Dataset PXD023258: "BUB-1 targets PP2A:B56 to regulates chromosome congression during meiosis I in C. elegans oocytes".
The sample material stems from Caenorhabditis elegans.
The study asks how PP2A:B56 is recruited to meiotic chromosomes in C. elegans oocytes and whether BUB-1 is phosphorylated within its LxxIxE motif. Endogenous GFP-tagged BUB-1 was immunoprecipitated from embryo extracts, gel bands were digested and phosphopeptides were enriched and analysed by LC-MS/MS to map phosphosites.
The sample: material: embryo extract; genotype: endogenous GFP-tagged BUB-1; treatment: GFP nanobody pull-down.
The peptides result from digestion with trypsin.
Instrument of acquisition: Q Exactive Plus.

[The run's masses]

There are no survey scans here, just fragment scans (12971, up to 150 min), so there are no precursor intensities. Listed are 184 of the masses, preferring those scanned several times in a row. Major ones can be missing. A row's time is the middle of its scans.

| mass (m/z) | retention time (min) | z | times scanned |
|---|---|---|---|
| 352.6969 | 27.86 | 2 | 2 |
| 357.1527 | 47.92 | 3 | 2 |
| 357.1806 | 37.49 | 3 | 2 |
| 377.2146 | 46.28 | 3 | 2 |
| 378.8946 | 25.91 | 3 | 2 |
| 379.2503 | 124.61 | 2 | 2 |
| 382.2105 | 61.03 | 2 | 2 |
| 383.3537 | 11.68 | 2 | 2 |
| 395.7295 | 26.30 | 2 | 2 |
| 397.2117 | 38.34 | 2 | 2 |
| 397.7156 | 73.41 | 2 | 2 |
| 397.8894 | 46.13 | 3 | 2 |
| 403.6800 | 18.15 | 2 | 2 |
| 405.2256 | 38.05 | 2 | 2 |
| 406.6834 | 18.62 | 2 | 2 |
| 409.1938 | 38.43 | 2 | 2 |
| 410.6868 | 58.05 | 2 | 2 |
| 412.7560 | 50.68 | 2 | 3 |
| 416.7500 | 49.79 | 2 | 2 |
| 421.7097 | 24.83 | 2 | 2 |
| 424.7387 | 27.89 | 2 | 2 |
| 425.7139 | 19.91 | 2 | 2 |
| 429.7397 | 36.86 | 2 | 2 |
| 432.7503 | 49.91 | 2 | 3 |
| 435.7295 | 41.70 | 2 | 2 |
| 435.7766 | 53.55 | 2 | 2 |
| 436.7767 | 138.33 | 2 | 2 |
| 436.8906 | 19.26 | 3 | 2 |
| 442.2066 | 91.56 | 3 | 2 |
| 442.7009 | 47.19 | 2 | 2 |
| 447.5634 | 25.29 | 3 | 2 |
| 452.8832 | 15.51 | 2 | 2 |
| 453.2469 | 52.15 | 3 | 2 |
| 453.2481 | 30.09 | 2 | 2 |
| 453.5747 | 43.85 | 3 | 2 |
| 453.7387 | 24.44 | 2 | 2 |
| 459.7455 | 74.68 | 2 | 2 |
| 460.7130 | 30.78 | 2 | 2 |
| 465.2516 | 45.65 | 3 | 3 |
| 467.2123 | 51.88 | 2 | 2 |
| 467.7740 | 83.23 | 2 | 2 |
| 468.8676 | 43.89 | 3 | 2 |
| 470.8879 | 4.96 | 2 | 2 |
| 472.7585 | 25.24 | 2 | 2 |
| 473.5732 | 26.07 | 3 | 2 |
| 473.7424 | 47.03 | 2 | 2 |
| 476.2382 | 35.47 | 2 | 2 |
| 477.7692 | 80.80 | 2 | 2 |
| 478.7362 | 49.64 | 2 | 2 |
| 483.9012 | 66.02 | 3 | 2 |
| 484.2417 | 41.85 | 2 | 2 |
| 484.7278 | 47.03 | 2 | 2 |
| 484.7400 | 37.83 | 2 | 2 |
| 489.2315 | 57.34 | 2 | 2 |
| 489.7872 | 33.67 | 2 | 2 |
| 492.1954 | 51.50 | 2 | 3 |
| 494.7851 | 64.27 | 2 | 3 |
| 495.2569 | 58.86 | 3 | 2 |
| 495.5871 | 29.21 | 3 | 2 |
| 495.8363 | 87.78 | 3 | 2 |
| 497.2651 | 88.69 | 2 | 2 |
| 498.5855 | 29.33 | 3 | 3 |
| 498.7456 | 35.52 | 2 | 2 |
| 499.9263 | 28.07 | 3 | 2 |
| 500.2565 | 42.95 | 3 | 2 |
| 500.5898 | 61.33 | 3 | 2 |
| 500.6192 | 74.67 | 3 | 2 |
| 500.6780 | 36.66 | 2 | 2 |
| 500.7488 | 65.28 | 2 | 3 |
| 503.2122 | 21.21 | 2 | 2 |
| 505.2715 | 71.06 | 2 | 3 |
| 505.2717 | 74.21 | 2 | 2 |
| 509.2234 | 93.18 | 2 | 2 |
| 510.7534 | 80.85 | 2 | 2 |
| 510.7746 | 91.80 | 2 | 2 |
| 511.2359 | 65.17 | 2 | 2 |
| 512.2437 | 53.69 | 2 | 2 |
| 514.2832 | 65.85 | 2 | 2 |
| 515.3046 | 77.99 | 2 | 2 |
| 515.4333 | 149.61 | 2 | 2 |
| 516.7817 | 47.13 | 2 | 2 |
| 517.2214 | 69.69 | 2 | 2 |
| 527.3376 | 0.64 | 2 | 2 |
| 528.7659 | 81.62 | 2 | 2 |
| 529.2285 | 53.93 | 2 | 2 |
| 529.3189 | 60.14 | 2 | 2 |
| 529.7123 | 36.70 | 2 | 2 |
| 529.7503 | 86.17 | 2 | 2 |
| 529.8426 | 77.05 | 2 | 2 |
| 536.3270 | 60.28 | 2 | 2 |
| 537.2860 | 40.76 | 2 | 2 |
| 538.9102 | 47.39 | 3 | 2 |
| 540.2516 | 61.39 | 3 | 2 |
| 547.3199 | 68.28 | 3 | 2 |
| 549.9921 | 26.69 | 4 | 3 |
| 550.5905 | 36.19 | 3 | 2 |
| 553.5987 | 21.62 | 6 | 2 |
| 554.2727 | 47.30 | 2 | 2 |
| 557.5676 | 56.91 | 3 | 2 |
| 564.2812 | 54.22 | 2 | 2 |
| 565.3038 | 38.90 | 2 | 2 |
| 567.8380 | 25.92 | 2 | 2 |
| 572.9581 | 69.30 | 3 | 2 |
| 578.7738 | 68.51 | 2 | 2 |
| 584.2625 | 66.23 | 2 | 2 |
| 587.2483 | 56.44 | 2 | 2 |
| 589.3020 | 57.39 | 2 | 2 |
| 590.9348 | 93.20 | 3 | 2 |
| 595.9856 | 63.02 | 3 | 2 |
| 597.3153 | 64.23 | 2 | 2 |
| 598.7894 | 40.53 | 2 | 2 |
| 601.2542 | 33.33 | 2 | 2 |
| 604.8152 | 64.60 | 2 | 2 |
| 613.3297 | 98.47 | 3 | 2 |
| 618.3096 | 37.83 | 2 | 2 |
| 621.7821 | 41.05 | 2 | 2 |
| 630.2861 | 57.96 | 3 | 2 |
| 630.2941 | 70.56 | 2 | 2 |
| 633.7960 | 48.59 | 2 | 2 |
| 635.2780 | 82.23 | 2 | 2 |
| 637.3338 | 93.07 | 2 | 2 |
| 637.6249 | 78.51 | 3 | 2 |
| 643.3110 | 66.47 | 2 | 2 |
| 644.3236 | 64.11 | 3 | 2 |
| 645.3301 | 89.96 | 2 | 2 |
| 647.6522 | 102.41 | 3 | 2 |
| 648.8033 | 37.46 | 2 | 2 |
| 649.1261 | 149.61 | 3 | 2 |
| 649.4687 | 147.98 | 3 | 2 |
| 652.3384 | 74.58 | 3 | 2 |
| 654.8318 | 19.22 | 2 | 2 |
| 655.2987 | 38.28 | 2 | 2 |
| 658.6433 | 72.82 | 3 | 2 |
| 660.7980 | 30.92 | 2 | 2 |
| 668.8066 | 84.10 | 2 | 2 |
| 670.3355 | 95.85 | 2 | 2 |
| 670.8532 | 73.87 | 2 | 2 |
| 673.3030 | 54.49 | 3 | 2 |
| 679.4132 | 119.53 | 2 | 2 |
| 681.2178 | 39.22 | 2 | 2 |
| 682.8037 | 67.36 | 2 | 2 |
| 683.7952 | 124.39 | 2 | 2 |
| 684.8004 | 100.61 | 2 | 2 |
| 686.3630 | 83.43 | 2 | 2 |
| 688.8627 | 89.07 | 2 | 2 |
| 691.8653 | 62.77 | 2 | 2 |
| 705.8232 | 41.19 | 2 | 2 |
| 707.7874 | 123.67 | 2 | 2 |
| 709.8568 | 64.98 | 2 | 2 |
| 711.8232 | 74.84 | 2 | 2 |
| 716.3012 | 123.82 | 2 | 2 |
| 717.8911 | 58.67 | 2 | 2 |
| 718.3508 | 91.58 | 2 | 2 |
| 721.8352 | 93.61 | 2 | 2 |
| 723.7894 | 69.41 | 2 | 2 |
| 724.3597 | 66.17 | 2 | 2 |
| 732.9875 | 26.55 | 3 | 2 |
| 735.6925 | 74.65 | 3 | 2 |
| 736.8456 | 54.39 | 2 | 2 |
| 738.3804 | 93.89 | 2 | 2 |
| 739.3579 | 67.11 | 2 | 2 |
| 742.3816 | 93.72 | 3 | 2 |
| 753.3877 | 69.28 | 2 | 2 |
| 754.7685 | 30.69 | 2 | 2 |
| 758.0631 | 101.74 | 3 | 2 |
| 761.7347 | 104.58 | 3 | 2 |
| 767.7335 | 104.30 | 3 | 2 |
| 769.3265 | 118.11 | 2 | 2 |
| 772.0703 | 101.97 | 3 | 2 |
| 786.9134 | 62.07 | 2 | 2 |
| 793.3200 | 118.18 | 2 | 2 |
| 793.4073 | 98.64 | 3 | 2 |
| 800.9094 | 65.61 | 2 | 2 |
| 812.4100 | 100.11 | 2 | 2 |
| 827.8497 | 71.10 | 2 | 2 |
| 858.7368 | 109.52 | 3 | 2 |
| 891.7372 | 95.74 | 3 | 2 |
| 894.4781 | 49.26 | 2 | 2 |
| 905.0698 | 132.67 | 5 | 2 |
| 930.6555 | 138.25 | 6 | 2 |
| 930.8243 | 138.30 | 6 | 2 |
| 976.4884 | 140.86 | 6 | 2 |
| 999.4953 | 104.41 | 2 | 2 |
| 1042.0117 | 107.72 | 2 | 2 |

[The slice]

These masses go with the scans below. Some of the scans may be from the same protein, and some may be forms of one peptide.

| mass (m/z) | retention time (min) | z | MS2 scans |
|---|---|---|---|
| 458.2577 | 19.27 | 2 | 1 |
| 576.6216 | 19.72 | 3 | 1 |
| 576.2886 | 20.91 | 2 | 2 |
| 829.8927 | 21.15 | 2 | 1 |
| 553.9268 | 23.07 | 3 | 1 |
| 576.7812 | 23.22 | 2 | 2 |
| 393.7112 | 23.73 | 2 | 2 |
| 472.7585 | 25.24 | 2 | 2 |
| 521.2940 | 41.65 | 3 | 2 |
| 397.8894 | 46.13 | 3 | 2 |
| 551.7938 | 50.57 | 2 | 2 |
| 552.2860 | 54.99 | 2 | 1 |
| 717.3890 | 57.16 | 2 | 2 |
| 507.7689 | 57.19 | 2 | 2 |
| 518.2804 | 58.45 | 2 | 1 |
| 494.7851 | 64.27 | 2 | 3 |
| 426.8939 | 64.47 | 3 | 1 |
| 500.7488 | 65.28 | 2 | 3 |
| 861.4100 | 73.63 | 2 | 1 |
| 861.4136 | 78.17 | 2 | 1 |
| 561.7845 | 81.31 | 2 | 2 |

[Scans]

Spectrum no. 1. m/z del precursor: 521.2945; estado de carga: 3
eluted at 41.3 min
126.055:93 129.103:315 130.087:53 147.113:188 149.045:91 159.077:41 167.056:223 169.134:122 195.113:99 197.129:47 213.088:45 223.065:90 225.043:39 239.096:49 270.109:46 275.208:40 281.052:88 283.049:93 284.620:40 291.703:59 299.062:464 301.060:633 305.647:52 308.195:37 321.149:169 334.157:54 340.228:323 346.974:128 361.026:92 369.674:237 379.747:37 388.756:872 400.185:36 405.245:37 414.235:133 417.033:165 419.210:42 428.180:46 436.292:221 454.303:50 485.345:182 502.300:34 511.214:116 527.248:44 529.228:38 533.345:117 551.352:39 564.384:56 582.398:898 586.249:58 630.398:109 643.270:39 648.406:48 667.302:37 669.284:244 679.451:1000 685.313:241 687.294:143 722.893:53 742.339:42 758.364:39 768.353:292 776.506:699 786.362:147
Peptide call: VPN[Deamidated]GSATGTPPPPLKK
How sure: good, 90%
Source protein: RanBP2-type domain-containing protein (npp-7, P91457)
Explained peaks: y1-H2O 129.103; y1-NH3 130.087; y1 147.113; int SA 159.077; a2 169.134; int PP 195.113; b2 197.129; int PN[Deamidated] 213.088; int PN[Deamidated]G 270.109; y2 275.208; y5^2 291.703; int PPL 308.195; y6^2 340.228; y7^2 388.756; int PN[Deamidated]GSA 428.180; int PPLK 436.292; y4 485.345; int PPPPL 502.300; b6 527.248; int PN[Deamidated]GSAT 529.228; int PPPLK 533.345; y5 582.398; int PPPPLK 630.398; b8-H2O 667.302; y6 679.451; b8 685.313; y15-H2O^2 722.893; a9 758.364; b9-H2O 768.353; y7 776.506; b9 786.362

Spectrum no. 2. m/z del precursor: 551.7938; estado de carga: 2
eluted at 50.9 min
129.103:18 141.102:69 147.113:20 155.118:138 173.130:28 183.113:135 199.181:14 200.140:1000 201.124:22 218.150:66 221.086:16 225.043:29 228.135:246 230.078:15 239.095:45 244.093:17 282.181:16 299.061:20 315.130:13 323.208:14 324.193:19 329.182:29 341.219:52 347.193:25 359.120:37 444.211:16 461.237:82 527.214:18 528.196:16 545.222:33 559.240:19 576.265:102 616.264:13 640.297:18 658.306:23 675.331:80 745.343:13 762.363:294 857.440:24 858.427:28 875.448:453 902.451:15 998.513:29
Peptide call: NILSVDNEAK
How sure: firm, 99%
Source protein: RanBP2-type domain-containing protein (npp-7, P91457)
Explained peaks: y1-H2O 129.103; y1 147.113; a2 200.140; y2-NH3 201.124; y2 218.150; b2 228.135; int DN 230.078; int NE 244.093; int NEA 315.130; b3-H2O 323.208; b3-NH3 324.193; y3-H2O 329.182; b3 341.219; y3 347.193; int DNE 359.120; y4-NH3 444.211; y4 461.237; y5-NH3 559.240; y5 576.265; y6-NH3 658.306; y6 675.331; y7-NH3 745.343; y7 762.363; y8-H2O 857.440; y8-NH3 858.427; y8 875.448

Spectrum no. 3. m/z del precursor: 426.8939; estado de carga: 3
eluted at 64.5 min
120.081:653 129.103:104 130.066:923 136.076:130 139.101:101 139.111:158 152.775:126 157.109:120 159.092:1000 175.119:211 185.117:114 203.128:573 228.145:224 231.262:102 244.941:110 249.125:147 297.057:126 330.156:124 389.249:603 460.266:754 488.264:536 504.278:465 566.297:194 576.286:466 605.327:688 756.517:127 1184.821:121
Peptide call: RAPYWTDLTR
How sure: firm, 99%
Source protein: RanBP2-type domain-containing protein (npp-7, P91457)
Explained peaks: imm(Y) 136.076; y1-H2O 157.109; imm(W) 159.092; y1 175.119; b2 228.145; y3 389.249; a4 460.266; b4 488.264; y4 504.278; y5 605.327

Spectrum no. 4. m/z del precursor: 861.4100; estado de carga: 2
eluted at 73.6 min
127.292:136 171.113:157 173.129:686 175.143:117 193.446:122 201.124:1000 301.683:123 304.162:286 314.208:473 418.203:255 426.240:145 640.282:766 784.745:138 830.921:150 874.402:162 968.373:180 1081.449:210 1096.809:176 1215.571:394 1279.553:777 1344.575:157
Peptide call: SLLEPTLNSSM[Oxidation]N[Deamidated]NER
How sure: fair, 65%
Not ruled out: SLLEPTLNSSM[Oxidation]NN[Deamidated]ER, speculative, 25%; SLLEPTLN[Deamidated]SSM[Oxidation]NNER, speculative, 10%
These differ only in where the modification sits.
Source protein: RanBP2-type domain-containing protein (npp-7, P91457)
Explained peaks, assuming the first: a2 173.129; b2 201.124; y2 304.162; b3 314.208; y3 418.203; y11^2 640.282; y8 968.373; y9 1081.449; y11 1279.553

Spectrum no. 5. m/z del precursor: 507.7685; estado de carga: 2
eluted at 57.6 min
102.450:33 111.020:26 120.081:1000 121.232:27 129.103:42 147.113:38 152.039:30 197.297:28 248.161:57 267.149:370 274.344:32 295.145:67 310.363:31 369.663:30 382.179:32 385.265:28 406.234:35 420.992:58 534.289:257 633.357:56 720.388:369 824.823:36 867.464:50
Peptide call: FFSVGASATK
How sure: firm, 99%
Source protein: RanBP2-type domain-containing protein (npp-7, P91457)
Explained peaks: imm(F) 120.081; y1-H2O 129.103; y1 147.113; y2 248.161; a2 267.149; b2 295.145; b3 382.179; y4 406.234; y6 534.289; y7 633.357; y8 720.388; y9 867.464

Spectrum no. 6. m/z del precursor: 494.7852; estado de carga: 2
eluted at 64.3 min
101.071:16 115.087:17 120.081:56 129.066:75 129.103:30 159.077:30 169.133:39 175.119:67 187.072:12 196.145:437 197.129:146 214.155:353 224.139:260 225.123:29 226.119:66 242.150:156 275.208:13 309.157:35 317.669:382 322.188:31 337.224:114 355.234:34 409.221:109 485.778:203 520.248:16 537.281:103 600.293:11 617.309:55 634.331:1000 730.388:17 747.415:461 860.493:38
Peptide call: QILPQSFR
How sure: firm, 99%
Source protein: RanBP2-type domain-containing protein (npp-7, P91457)
Explained peaks: a1 101.071; imm(F) 120.081; y1 175.119; a2 214.155; b2-H2O 224.139; b2-NH3 225.123; int PQ 226.119; b2 242.150; y5-NH3^2 309.157; y5^2 317.669; y2 322.188; b3-H2O 337.224; b3 355.234; y3 409.221; p-H2O^2 485.778; y4-NH3 520.248; y4 537.281; y5-NH3 617.309; y5 634.331; y6-NH3 730.388; y6 747.415; y7 860.493

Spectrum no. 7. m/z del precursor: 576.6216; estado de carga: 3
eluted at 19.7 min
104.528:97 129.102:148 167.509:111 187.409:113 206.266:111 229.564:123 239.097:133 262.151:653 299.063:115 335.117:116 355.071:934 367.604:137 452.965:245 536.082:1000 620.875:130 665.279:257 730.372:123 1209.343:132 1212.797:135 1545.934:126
Peptide call: KTASTASTTTINSSN[Deamidated]SR
How sure: tentative, 60%
Source protein: RanBP2-type domain-containing protein (npp-7, P91457), if the peptide is right
Explained peaks: y2 262.151; y6 665.279; b8-H2O 730.372

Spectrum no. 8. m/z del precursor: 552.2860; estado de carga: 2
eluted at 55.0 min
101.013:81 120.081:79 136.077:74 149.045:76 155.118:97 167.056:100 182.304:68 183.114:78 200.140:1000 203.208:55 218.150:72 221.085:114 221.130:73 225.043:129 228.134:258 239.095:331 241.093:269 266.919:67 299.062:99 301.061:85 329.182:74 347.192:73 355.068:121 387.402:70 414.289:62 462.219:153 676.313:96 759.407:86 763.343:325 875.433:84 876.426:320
Relative to scan 2, the neutral mass is about 0.98 Da heavier. Recurring here: that scan's b2, y2 and y3. Shifted by that mass: scan 2's y4 to 462.219, y6 to 676.313, y7 to 763.343, y8 to 876.426.
Peptide call: NILSVDN[Deamidated]EAK
How sure: firm, 99%
Source protein: RanBP2-type domain-containing protein (npp-7, P91457)
Explained peaks: a2 200.140; y2 218.150; b2 228.134; y3-H2O 329.182; y3 347.192; y4 462.219; y6 676.313; y7 763.343; y8 876.426

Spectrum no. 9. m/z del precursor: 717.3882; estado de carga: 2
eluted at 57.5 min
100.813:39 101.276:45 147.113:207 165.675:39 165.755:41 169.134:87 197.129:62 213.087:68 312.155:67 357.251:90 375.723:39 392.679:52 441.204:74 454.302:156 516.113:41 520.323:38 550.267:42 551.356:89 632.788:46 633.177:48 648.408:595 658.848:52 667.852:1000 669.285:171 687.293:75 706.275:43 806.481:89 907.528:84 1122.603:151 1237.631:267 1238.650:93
Relative to scan 1, the neutral mass is about 128.10 Da lighter. The peaks in common include scan 1's b2 and y1. Moved by the same mass: that scan's y4 to 357.251 (y3 here), y5 to 454.302 (y4 here), y6 to 551.356 (y5 here), y7 to 648.408 (y6 here).
Peptide call: VPN[Deamidated]GSATGTPPPPLK
How sure: firm, 99%
Source protein: RanBP2-type domain-containing protein (npp-7, P91457)
Explained peaks: y1 147.113; a2 169.134; b2 197.129; int PN[Deamidated] 213.087; b3 312.155; y3 357.251; y4 454.302; y5 551.356; y6 648.408; y14-H2O^2 658.848; y14^2 667.852; y8 806.481; y9 907.528; y12 1122.603; y13 1237.631

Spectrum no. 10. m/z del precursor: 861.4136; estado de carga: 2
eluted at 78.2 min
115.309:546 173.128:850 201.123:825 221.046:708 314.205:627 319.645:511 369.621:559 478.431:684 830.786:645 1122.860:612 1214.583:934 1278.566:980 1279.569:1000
Peptide call: SLLEPTLNSSM[Oxidation]NNER selected as M+1
How sure: tentative, 40%
Source protein: RanBP2-type domain-containing protein (npp-7, P91457), if the peptide is right
Explained peaks: a2 173.128; b2 201.123; b3 314.205; y11-CH4SO 1214.583; y11 1278.566; y11+i 1279.569

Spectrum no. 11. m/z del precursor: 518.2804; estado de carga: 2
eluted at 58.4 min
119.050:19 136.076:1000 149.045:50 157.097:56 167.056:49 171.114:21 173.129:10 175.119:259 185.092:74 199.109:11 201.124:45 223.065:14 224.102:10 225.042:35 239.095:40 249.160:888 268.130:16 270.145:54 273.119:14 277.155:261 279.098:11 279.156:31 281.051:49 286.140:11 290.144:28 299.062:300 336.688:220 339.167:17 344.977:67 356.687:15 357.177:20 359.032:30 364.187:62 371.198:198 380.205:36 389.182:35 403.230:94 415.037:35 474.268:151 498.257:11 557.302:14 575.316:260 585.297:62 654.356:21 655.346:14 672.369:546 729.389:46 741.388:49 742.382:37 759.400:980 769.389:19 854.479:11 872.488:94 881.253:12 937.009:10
Peptide call: YLSPTALDR
How sure: firm, 99%
Source protein: RanBP2-type domain-containing protein (npp-7, P91457)
Explained peaks: imm(Y) 136.076; int SP-CO 157.097; int PT-CO 171.114; int LS-CO 173.129; y1 175.119; int SP 185.092; int PT 199.109; int LS 201.124; a2 249.160; int SPT-H2O 268.130; int PTA 270.145; y2-NH3 273.119; b2 277.155; y5-H2O^2 279.156; int SPT 286.140; y2 290.144; y6^2 336.688; int SPTA 357.177; b3 364.187; y7-H2O^2 371.198; y7^2 380.205; y3 403.230; y4 474.268; int PTALD 498.257; y5-H2O 557.302; y5 575.316; y6-H2O 654.356; y6-NH3 655.346; y6 672.369; y7-H2O 741.388; y7 759.400; y8-H2O 854.479; y8 872.488

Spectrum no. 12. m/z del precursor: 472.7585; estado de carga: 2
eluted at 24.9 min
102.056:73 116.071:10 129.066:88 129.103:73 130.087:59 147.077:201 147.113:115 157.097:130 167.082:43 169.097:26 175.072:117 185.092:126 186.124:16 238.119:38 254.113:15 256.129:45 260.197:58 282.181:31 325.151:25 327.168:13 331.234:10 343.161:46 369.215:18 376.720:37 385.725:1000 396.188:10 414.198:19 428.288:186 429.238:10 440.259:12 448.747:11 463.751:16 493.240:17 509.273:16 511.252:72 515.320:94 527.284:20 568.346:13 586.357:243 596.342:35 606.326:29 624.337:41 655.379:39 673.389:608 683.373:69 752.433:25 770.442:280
Peptide call: SSPSASPALK
How sure: firm, 99%
Source protein: RanBP2-type domain-containing protein (npp-7, P91457)
Explained peaks: y1-H2O 129.103; y1-NH3 130.087; a2 147.077; y1 147.113; int SP-CO 157.097; int SP-H2O 167.082; int PA 169.097; b2 175.072; int SP 185.092; int PSA-H2O 238.119; b3-H2O 254.113; int PSA 256.129; y2 260.197; int PAL 282.181; int ASPA 327.168; y3 331.234; int SPSA 343.161; int SPAL 369.215; y8-H2O^2 376.720; y8^2 385.725; y4 428.288; y9^2 429.238; p-H2O^2 463.751; int PSASPA 511.252; y5 515.320; y6-H2O 568.346; y6 586.357; y7-H2O 655.379; y7 673.389; y8-H2O 752.433; y8 770.442

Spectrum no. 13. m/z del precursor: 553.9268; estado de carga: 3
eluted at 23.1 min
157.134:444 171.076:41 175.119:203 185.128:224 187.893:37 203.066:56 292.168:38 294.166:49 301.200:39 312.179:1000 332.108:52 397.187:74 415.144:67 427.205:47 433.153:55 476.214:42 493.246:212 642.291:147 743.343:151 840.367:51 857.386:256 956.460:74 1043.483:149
Peptide call: IASDETSVNTSQN[Deamidated]HR
How sure: firm, 99%
Source protein: RanBP2-type domain-containing protein (npp-7, P91457)
Explained peaks: a2 157.134; y1 175.119; b2 185.128; int SD 203.066; y2-H2O 294.166; y2 312.179; int SDE 332.108; y3 427.205; y5 642.291; y6 743.343; y7-NH3 840.367; y7 857.386; y8 956.460; y9 1043.483

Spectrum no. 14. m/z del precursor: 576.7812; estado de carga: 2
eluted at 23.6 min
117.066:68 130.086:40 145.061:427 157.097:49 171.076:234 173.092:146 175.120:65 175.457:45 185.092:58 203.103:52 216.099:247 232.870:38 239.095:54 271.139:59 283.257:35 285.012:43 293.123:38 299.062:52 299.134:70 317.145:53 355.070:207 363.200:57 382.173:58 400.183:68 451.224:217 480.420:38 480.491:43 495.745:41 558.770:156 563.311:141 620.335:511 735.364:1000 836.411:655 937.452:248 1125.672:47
Peptide call: SGATTN[Deamidated]GSLSTR
How sure: firm, 99%
Source protein: RanBP2-type domain-containing protein (npp-7, P91457)
Explained peaks: a2 117.066; b2 145.061; int AT 173.092; y1 175.120; int TT-H2O 185.092; int TT 203.103; b3 216.099; b4-H2O 299.134; b4 317.145; y3 363.200; b5-H2O 400.183; y10-H2O^2 495.745; y5 563.311; y6 620.335; y7 735.364; y8 836.411; y9 937.452

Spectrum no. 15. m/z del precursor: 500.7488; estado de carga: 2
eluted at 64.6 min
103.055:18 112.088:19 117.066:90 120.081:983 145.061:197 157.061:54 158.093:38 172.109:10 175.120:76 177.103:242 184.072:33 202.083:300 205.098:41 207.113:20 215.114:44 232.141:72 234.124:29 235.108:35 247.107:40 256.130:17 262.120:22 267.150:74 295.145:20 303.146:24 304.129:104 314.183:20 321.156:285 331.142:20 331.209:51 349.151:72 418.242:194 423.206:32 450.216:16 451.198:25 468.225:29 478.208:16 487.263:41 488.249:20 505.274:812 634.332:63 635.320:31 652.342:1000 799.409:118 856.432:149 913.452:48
Peptide call: SGGFFSSVGR
How sure: firm, 99%
Source protein: RanBP2-type domain-containing protein (npp-7, P91457)
Explained peaks: imm(R-NH3) 112.088; a2 117.066; imm(F) 120.081; b2 145.061; y1-NH3 158.093; y1 175.120; int GF-CO 177.103; b3-H2O 184.072; b3 202.083; int GF 205.098; int FS-CO 207.113; y2-NH3 215.114; y2 232.141; int FS 235.108; int GGF 262.120; int FF-CO 267.150; int FF 295.145; y3-NH3 314.183; a4 321.156; b4-H2O 331.142; y3 331.209; b4 349.151; y4 418.242; b5-H2O 478.208; y5-H2O 487.263; y5-NH3 488.249; y5 505.274; y6-H2O 634.332; y6-NH3 635.320; y6 652.342; y7 799.409; y8 856.432; y9 913.452

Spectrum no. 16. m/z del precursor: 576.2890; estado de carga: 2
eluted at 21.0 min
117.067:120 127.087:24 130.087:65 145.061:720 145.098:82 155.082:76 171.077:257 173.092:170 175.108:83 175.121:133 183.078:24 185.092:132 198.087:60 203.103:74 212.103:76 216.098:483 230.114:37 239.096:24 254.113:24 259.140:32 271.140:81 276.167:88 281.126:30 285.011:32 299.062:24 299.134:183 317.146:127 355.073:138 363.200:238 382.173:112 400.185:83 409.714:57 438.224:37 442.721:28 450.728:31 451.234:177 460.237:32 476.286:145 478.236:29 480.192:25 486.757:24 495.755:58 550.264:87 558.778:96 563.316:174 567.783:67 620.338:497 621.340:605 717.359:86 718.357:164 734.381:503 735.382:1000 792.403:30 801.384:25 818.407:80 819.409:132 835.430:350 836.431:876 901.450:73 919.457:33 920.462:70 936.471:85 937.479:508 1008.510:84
Relative to scan 14, the neutral mass is about 0.98 Da lighter. The peaks in common include scan 14's b2, b3, b4, y1, y3, y5 and y6. Moved by the same mass: that scan's y7 to 734.381, y8 to 835.430, y9 to 936.471.
Peptide call: SGATTNGSLSTR
How sure: firm, 99%
Source protein: RanBP2-type domain-containing protein (npp-7, P91457)
Explained peaks: a2 117.067; b2 145.061; int AT-CO 145.098; int AT-H2O 155.082; int AT 173.092; int TT-CO 175.108; y1 175.121; int TT-H2O 185.092; b3-H2O 198.087; int TT 203.103; int GAT-H2O 212.103; b3 216.098; int GAT 230.114; y2-NH3 259.140; y2 276.167; b4-H2O 299.134; b4 317.146; y3 363.200; b5-H2O 400.185; y4 476.286; y5 563.316; y6 620.338; y7-NH3 717.359; y7 734.381; y8-NH3 818.407; y8 835.430; y9-NH3 919.457; y9 936.471

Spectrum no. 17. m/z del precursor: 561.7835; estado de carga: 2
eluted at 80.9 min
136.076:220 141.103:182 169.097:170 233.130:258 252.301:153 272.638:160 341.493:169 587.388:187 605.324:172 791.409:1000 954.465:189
Peptide call: APYWTDLTR
How sure: good, 90%
Source protein: RanBP2-type domain-containing protein (npp-7, P91457)
Explained peaks: imm(Y) 136.076; a2 141.103; b2 169.097; y5 605.324; y6 791.409; y7 954.465

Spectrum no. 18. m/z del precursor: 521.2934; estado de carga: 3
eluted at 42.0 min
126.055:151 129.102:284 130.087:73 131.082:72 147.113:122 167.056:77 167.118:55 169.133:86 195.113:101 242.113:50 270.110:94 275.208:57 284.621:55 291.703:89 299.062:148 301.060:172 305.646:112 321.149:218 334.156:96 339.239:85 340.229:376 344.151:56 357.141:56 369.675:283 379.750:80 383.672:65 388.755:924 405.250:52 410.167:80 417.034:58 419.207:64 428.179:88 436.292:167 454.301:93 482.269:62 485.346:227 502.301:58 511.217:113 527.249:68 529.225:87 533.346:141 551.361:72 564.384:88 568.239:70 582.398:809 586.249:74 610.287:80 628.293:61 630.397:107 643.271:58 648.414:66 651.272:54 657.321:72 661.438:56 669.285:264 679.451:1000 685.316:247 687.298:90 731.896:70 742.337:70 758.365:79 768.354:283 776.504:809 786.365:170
The same precursor as scan 1. The peaks in common include scan 1's y2, y4, y5, y5^2, y6, y6^2, y7 and y7^2.
Peptide call: VPN[Deamidated]GSATGTPPPPLKK
How sure: good, 90%
Source protein: RanBP2-type domain-containing protein (npp-7, P91457)
Explained peaks: y1-H2O 129.102; y1-NH3 130.087; y1 147.113; int PP-CO 167.118; a2 169.133; int PP 195.113; int PN[Deamidated]G 270.110; y2 275.208; y5^2 291.703; int PLK 339.239; y6^2 340.229; int PN[Deamidated]GS 357.141; y7^2 388.755; int PPPL 405.250; int PN[Deamidated]GSA 428.179; int PPLK 436.292; y4 485.346; int PPPPL 502.301; b6 527.249; int PN[Deamidated]GSAT 529.225; int PPPLK 533.346; y5 582.398; b7-H2O 610.287; b7 628.293; int PPPPLK 630.397; a8 657.321; y6 679.451; b8 685.316; y15^2 731.896; a9 758.365; b9-H2O 768.354; y7 776.504; b9 786.365

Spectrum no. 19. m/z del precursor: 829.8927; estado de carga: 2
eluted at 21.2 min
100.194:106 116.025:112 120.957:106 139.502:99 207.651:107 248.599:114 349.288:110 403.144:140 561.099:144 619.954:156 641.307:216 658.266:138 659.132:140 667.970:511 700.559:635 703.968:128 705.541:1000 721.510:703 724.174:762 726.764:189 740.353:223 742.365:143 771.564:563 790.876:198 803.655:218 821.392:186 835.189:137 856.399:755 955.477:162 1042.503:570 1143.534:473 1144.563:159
Relative to scan 13, the neutral mass is about 0.99 Da lighter. Moved by the same mass: that scan's y5 to 641.307, y6 to 742.365, y7 to 856.399, y8 to 955.477, y9 to 1042.503.
Peptide call: IASDETSVNTSQNHR
How sure: good, 90%
Source protein: RanBP2-type domain-containing protein (npp-7, P91457)
Explained peaks: int ASDE 403.144; y5 641.307; y6 742.365; p-NH3^2 821.392; y7 856.399; y8 955.477; y9 1042.503; y10 1143.534

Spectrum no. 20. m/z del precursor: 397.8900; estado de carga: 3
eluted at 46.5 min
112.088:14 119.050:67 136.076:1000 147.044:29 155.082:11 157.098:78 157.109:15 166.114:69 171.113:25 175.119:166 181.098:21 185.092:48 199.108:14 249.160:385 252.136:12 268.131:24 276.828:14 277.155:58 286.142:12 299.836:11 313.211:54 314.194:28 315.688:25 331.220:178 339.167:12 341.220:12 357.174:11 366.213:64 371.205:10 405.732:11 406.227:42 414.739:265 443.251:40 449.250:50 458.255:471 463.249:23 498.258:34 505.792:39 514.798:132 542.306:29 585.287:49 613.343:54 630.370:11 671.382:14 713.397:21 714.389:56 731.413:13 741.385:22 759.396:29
Against scan 11, this peptide measures about 156.10 Da heavier. The peaks in common include scan 11's b2 and y1. Moved by the same mass, divided by the ion's charge: that scan's y4 to 630.370 (y5 here), y5 to 731.413 (y6 here), y6^2 to 414.739 (y7^2 here), y7^2 to 458.255 (y8^2 here).
Peptide call: YLSPTALDRR
How sure: firm, 99%
Source protein: RanBP2-type domain-containing protein (npp-7, P91457)
Explained peaks: imm(R-NH3) 112.088; imm(Y) 136.076; int SP-CO 157.098; y1-H2O 157.109; y2^2 166.114; int PT-CO 171.113; y1 175.119; int PT-H2O 181.098; int SP 185.092; int PT 199.108; a2 249.160; int SPT-H2O 268.131; y7^3 276.828; b2 277.155; int SPT 286.142; y2-H2O 313.211; y2-NH3 314.194; y5^2 315.688; y2 331.220; y6^2 366.213; y7-H2O^2 405.732; y7-NH3^2 406.227; y7^2 414.739; y8-H2O^2 449.250; y8^2 458.255; int PTALD 498.258; y9-H2O^2 505.792; y9^2 514.798; y4-NH3 542.306; y5-NH3 613.343; y5 630.370; y6-NH3 714.389; y6 731.413

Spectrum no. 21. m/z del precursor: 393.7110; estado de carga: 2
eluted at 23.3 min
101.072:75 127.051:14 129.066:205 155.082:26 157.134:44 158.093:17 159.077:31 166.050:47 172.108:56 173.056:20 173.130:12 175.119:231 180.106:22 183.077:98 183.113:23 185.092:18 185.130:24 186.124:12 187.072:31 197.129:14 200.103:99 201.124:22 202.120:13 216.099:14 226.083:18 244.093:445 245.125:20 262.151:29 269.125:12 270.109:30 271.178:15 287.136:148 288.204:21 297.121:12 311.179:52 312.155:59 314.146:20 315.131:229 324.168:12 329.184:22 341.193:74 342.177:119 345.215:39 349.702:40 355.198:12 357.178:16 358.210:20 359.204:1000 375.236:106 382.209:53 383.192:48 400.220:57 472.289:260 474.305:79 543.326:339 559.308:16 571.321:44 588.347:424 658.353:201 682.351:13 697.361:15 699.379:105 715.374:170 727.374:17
Peptide call: AGDAIPSR
How sure: firm, 99%
Source protein: RanBP2-type domain-containing protein (npp-7, P91457)
Explained peaks: a2 101.072; b2 129.066; int AI-CO 157.134; y1-NH3 158.093; int DA-CO 159.077; int GD 173.056; y1 175.119; int PS 185.092; int AI 185.130; int DA 187.072; a3 216.099; b3-H2O 226.083; b3 244.093; y2-NH3 245.125; y2 262.151; a4 287.136; b4-H2O 297.121; b4 315.131; y3-H2O 341.193; y3-NH3 342.177; int GDAI 357.178; y3 359.204; y4 472.289; y5 543.326; y6 658.353; y7-H2O 697.361; y7 715.374

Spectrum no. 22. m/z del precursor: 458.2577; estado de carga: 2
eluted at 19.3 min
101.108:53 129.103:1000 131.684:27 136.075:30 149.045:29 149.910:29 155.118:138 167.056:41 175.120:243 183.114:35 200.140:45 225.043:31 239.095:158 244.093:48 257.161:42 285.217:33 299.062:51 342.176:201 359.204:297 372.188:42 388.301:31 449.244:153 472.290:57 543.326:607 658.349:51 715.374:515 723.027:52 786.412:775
Peptide call: KAGDAIPSR selected as M+1
How sure: firm, 99%
Source protein: RanBP2-type domain-containing protein (npp-7, P91457)
Explained peaks: a1 101.108; y1 175.120; b2-NH3 183.114; b2 200.140; int AGD 244.093; b3 257.161; y3-NH3 342.176; y3 359.204; b4 372.188; p-NH3^2 449.244; y4 472.290; y5 543.326; y6 658.349; y7 715.374; y8 786.412

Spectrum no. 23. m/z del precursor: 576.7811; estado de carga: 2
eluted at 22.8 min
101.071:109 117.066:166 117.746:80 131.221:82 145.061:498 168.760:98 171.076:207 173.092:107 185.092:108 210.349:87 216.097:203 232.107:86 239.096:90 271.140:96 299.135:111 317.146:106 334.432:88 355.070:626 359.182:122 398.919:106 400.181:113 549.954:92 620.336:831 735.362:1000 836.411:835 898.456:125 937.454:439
Same precursor as scan 14. The peaks in common include that scan's b2, b3, b4, y6, y7, y8 and y9.
Peptide call: SGATTN[Deamidated]GSLSTR
How sure: good, 90%
Source protein: RanBP2-type domain-containing protein (npp-7, P91457)
Explained peaks: a2 117.066; b2 145.061; int AT 173.092; b3 216.097; b4-H2O 299.135; b4 317.146; y7-H2O^2 359.182; b5-H2O 400.181; y6 620.336; y7 735.362; y8 836.411; y9 937.454

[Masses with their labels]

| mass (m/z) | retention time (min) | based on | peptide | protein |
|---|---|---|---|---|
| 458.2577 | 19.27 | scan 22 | KAGDAIPSR selected as M+1 | npp-7 |
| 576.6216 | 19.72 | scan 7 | KTASTASTTTINSSN[Deamidated]SR (uncertain) | npp-7, if the peptide is right |
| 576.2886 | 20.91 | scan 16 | SGATTNGSLSTR | npp-7 |
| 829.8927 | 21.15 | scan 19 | IASDETSVNTSQNHR | npp-7 |
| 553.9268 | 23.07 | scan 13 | IASDETSVNTSQN[Deamidated]HR | npp-7 |
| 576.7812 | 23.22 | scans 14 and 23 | SGATTN[Deamidated]GSLSTR | npp-7 |
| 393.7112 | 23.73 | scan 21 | AGDAIPSR | npp-7 |
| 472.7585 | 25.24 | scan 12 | SSPSASPALK | npp-7 |
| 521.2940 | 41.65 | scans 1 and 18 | VPN[Deamidated]GSATGTPPPPLKK | npp-7 |
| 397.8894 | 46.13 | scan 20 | YLSPTALDRR | npp-7 |
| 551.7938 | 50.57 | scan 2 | NILSVDNEAK | npp-7 |
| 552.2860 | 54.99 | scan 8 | NILSVDN[Deamidated]EAK | npp-7 |
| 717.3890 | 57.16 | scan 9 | VPN[Deamidated]GSATGTPPPPLK | npp-7 |
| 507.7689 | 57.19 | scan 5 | FFSVGASATK | npp-7 |
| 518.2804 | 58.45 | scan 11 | YLSPTALDR | npp-7 |
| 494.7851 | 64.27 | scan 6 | QILPQSFR | npp-7 |
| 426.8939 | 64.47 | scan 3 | RAPYWTDLTR | npp-7 |
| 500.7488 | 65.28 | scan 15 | SGGFFSSVGR | npp-7 |
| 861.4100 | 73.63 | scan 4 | SLLEPTLNSSM[Oxidation]N[Deamidated]NER (site uncertain) | npp-7 |
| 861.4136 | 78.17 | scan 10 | SLLEPTLNSSM[Oxidation]NNER selected as M+1 (only a guess) | npp-7, if the peptide is right |
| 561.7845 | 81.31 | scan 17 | APYWTDLTR | npp-7 |

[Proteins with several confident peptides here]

- Scans 1, 2, 3, 4, 5, 6, 8, 9, 11, 12, 13, 14, 15, 16, 17, 18, 19, 20, 21, 22 and 23: 16 peptides of RanBP2-type domain-containing protein (npp-7, P91457). These scans cover residues 5-24, 43-77, 84-93, 131-138, 151-165, 195-206, 248-271 and 285-294 of its 1217 residues. Scans 7 and 10 may belong here too.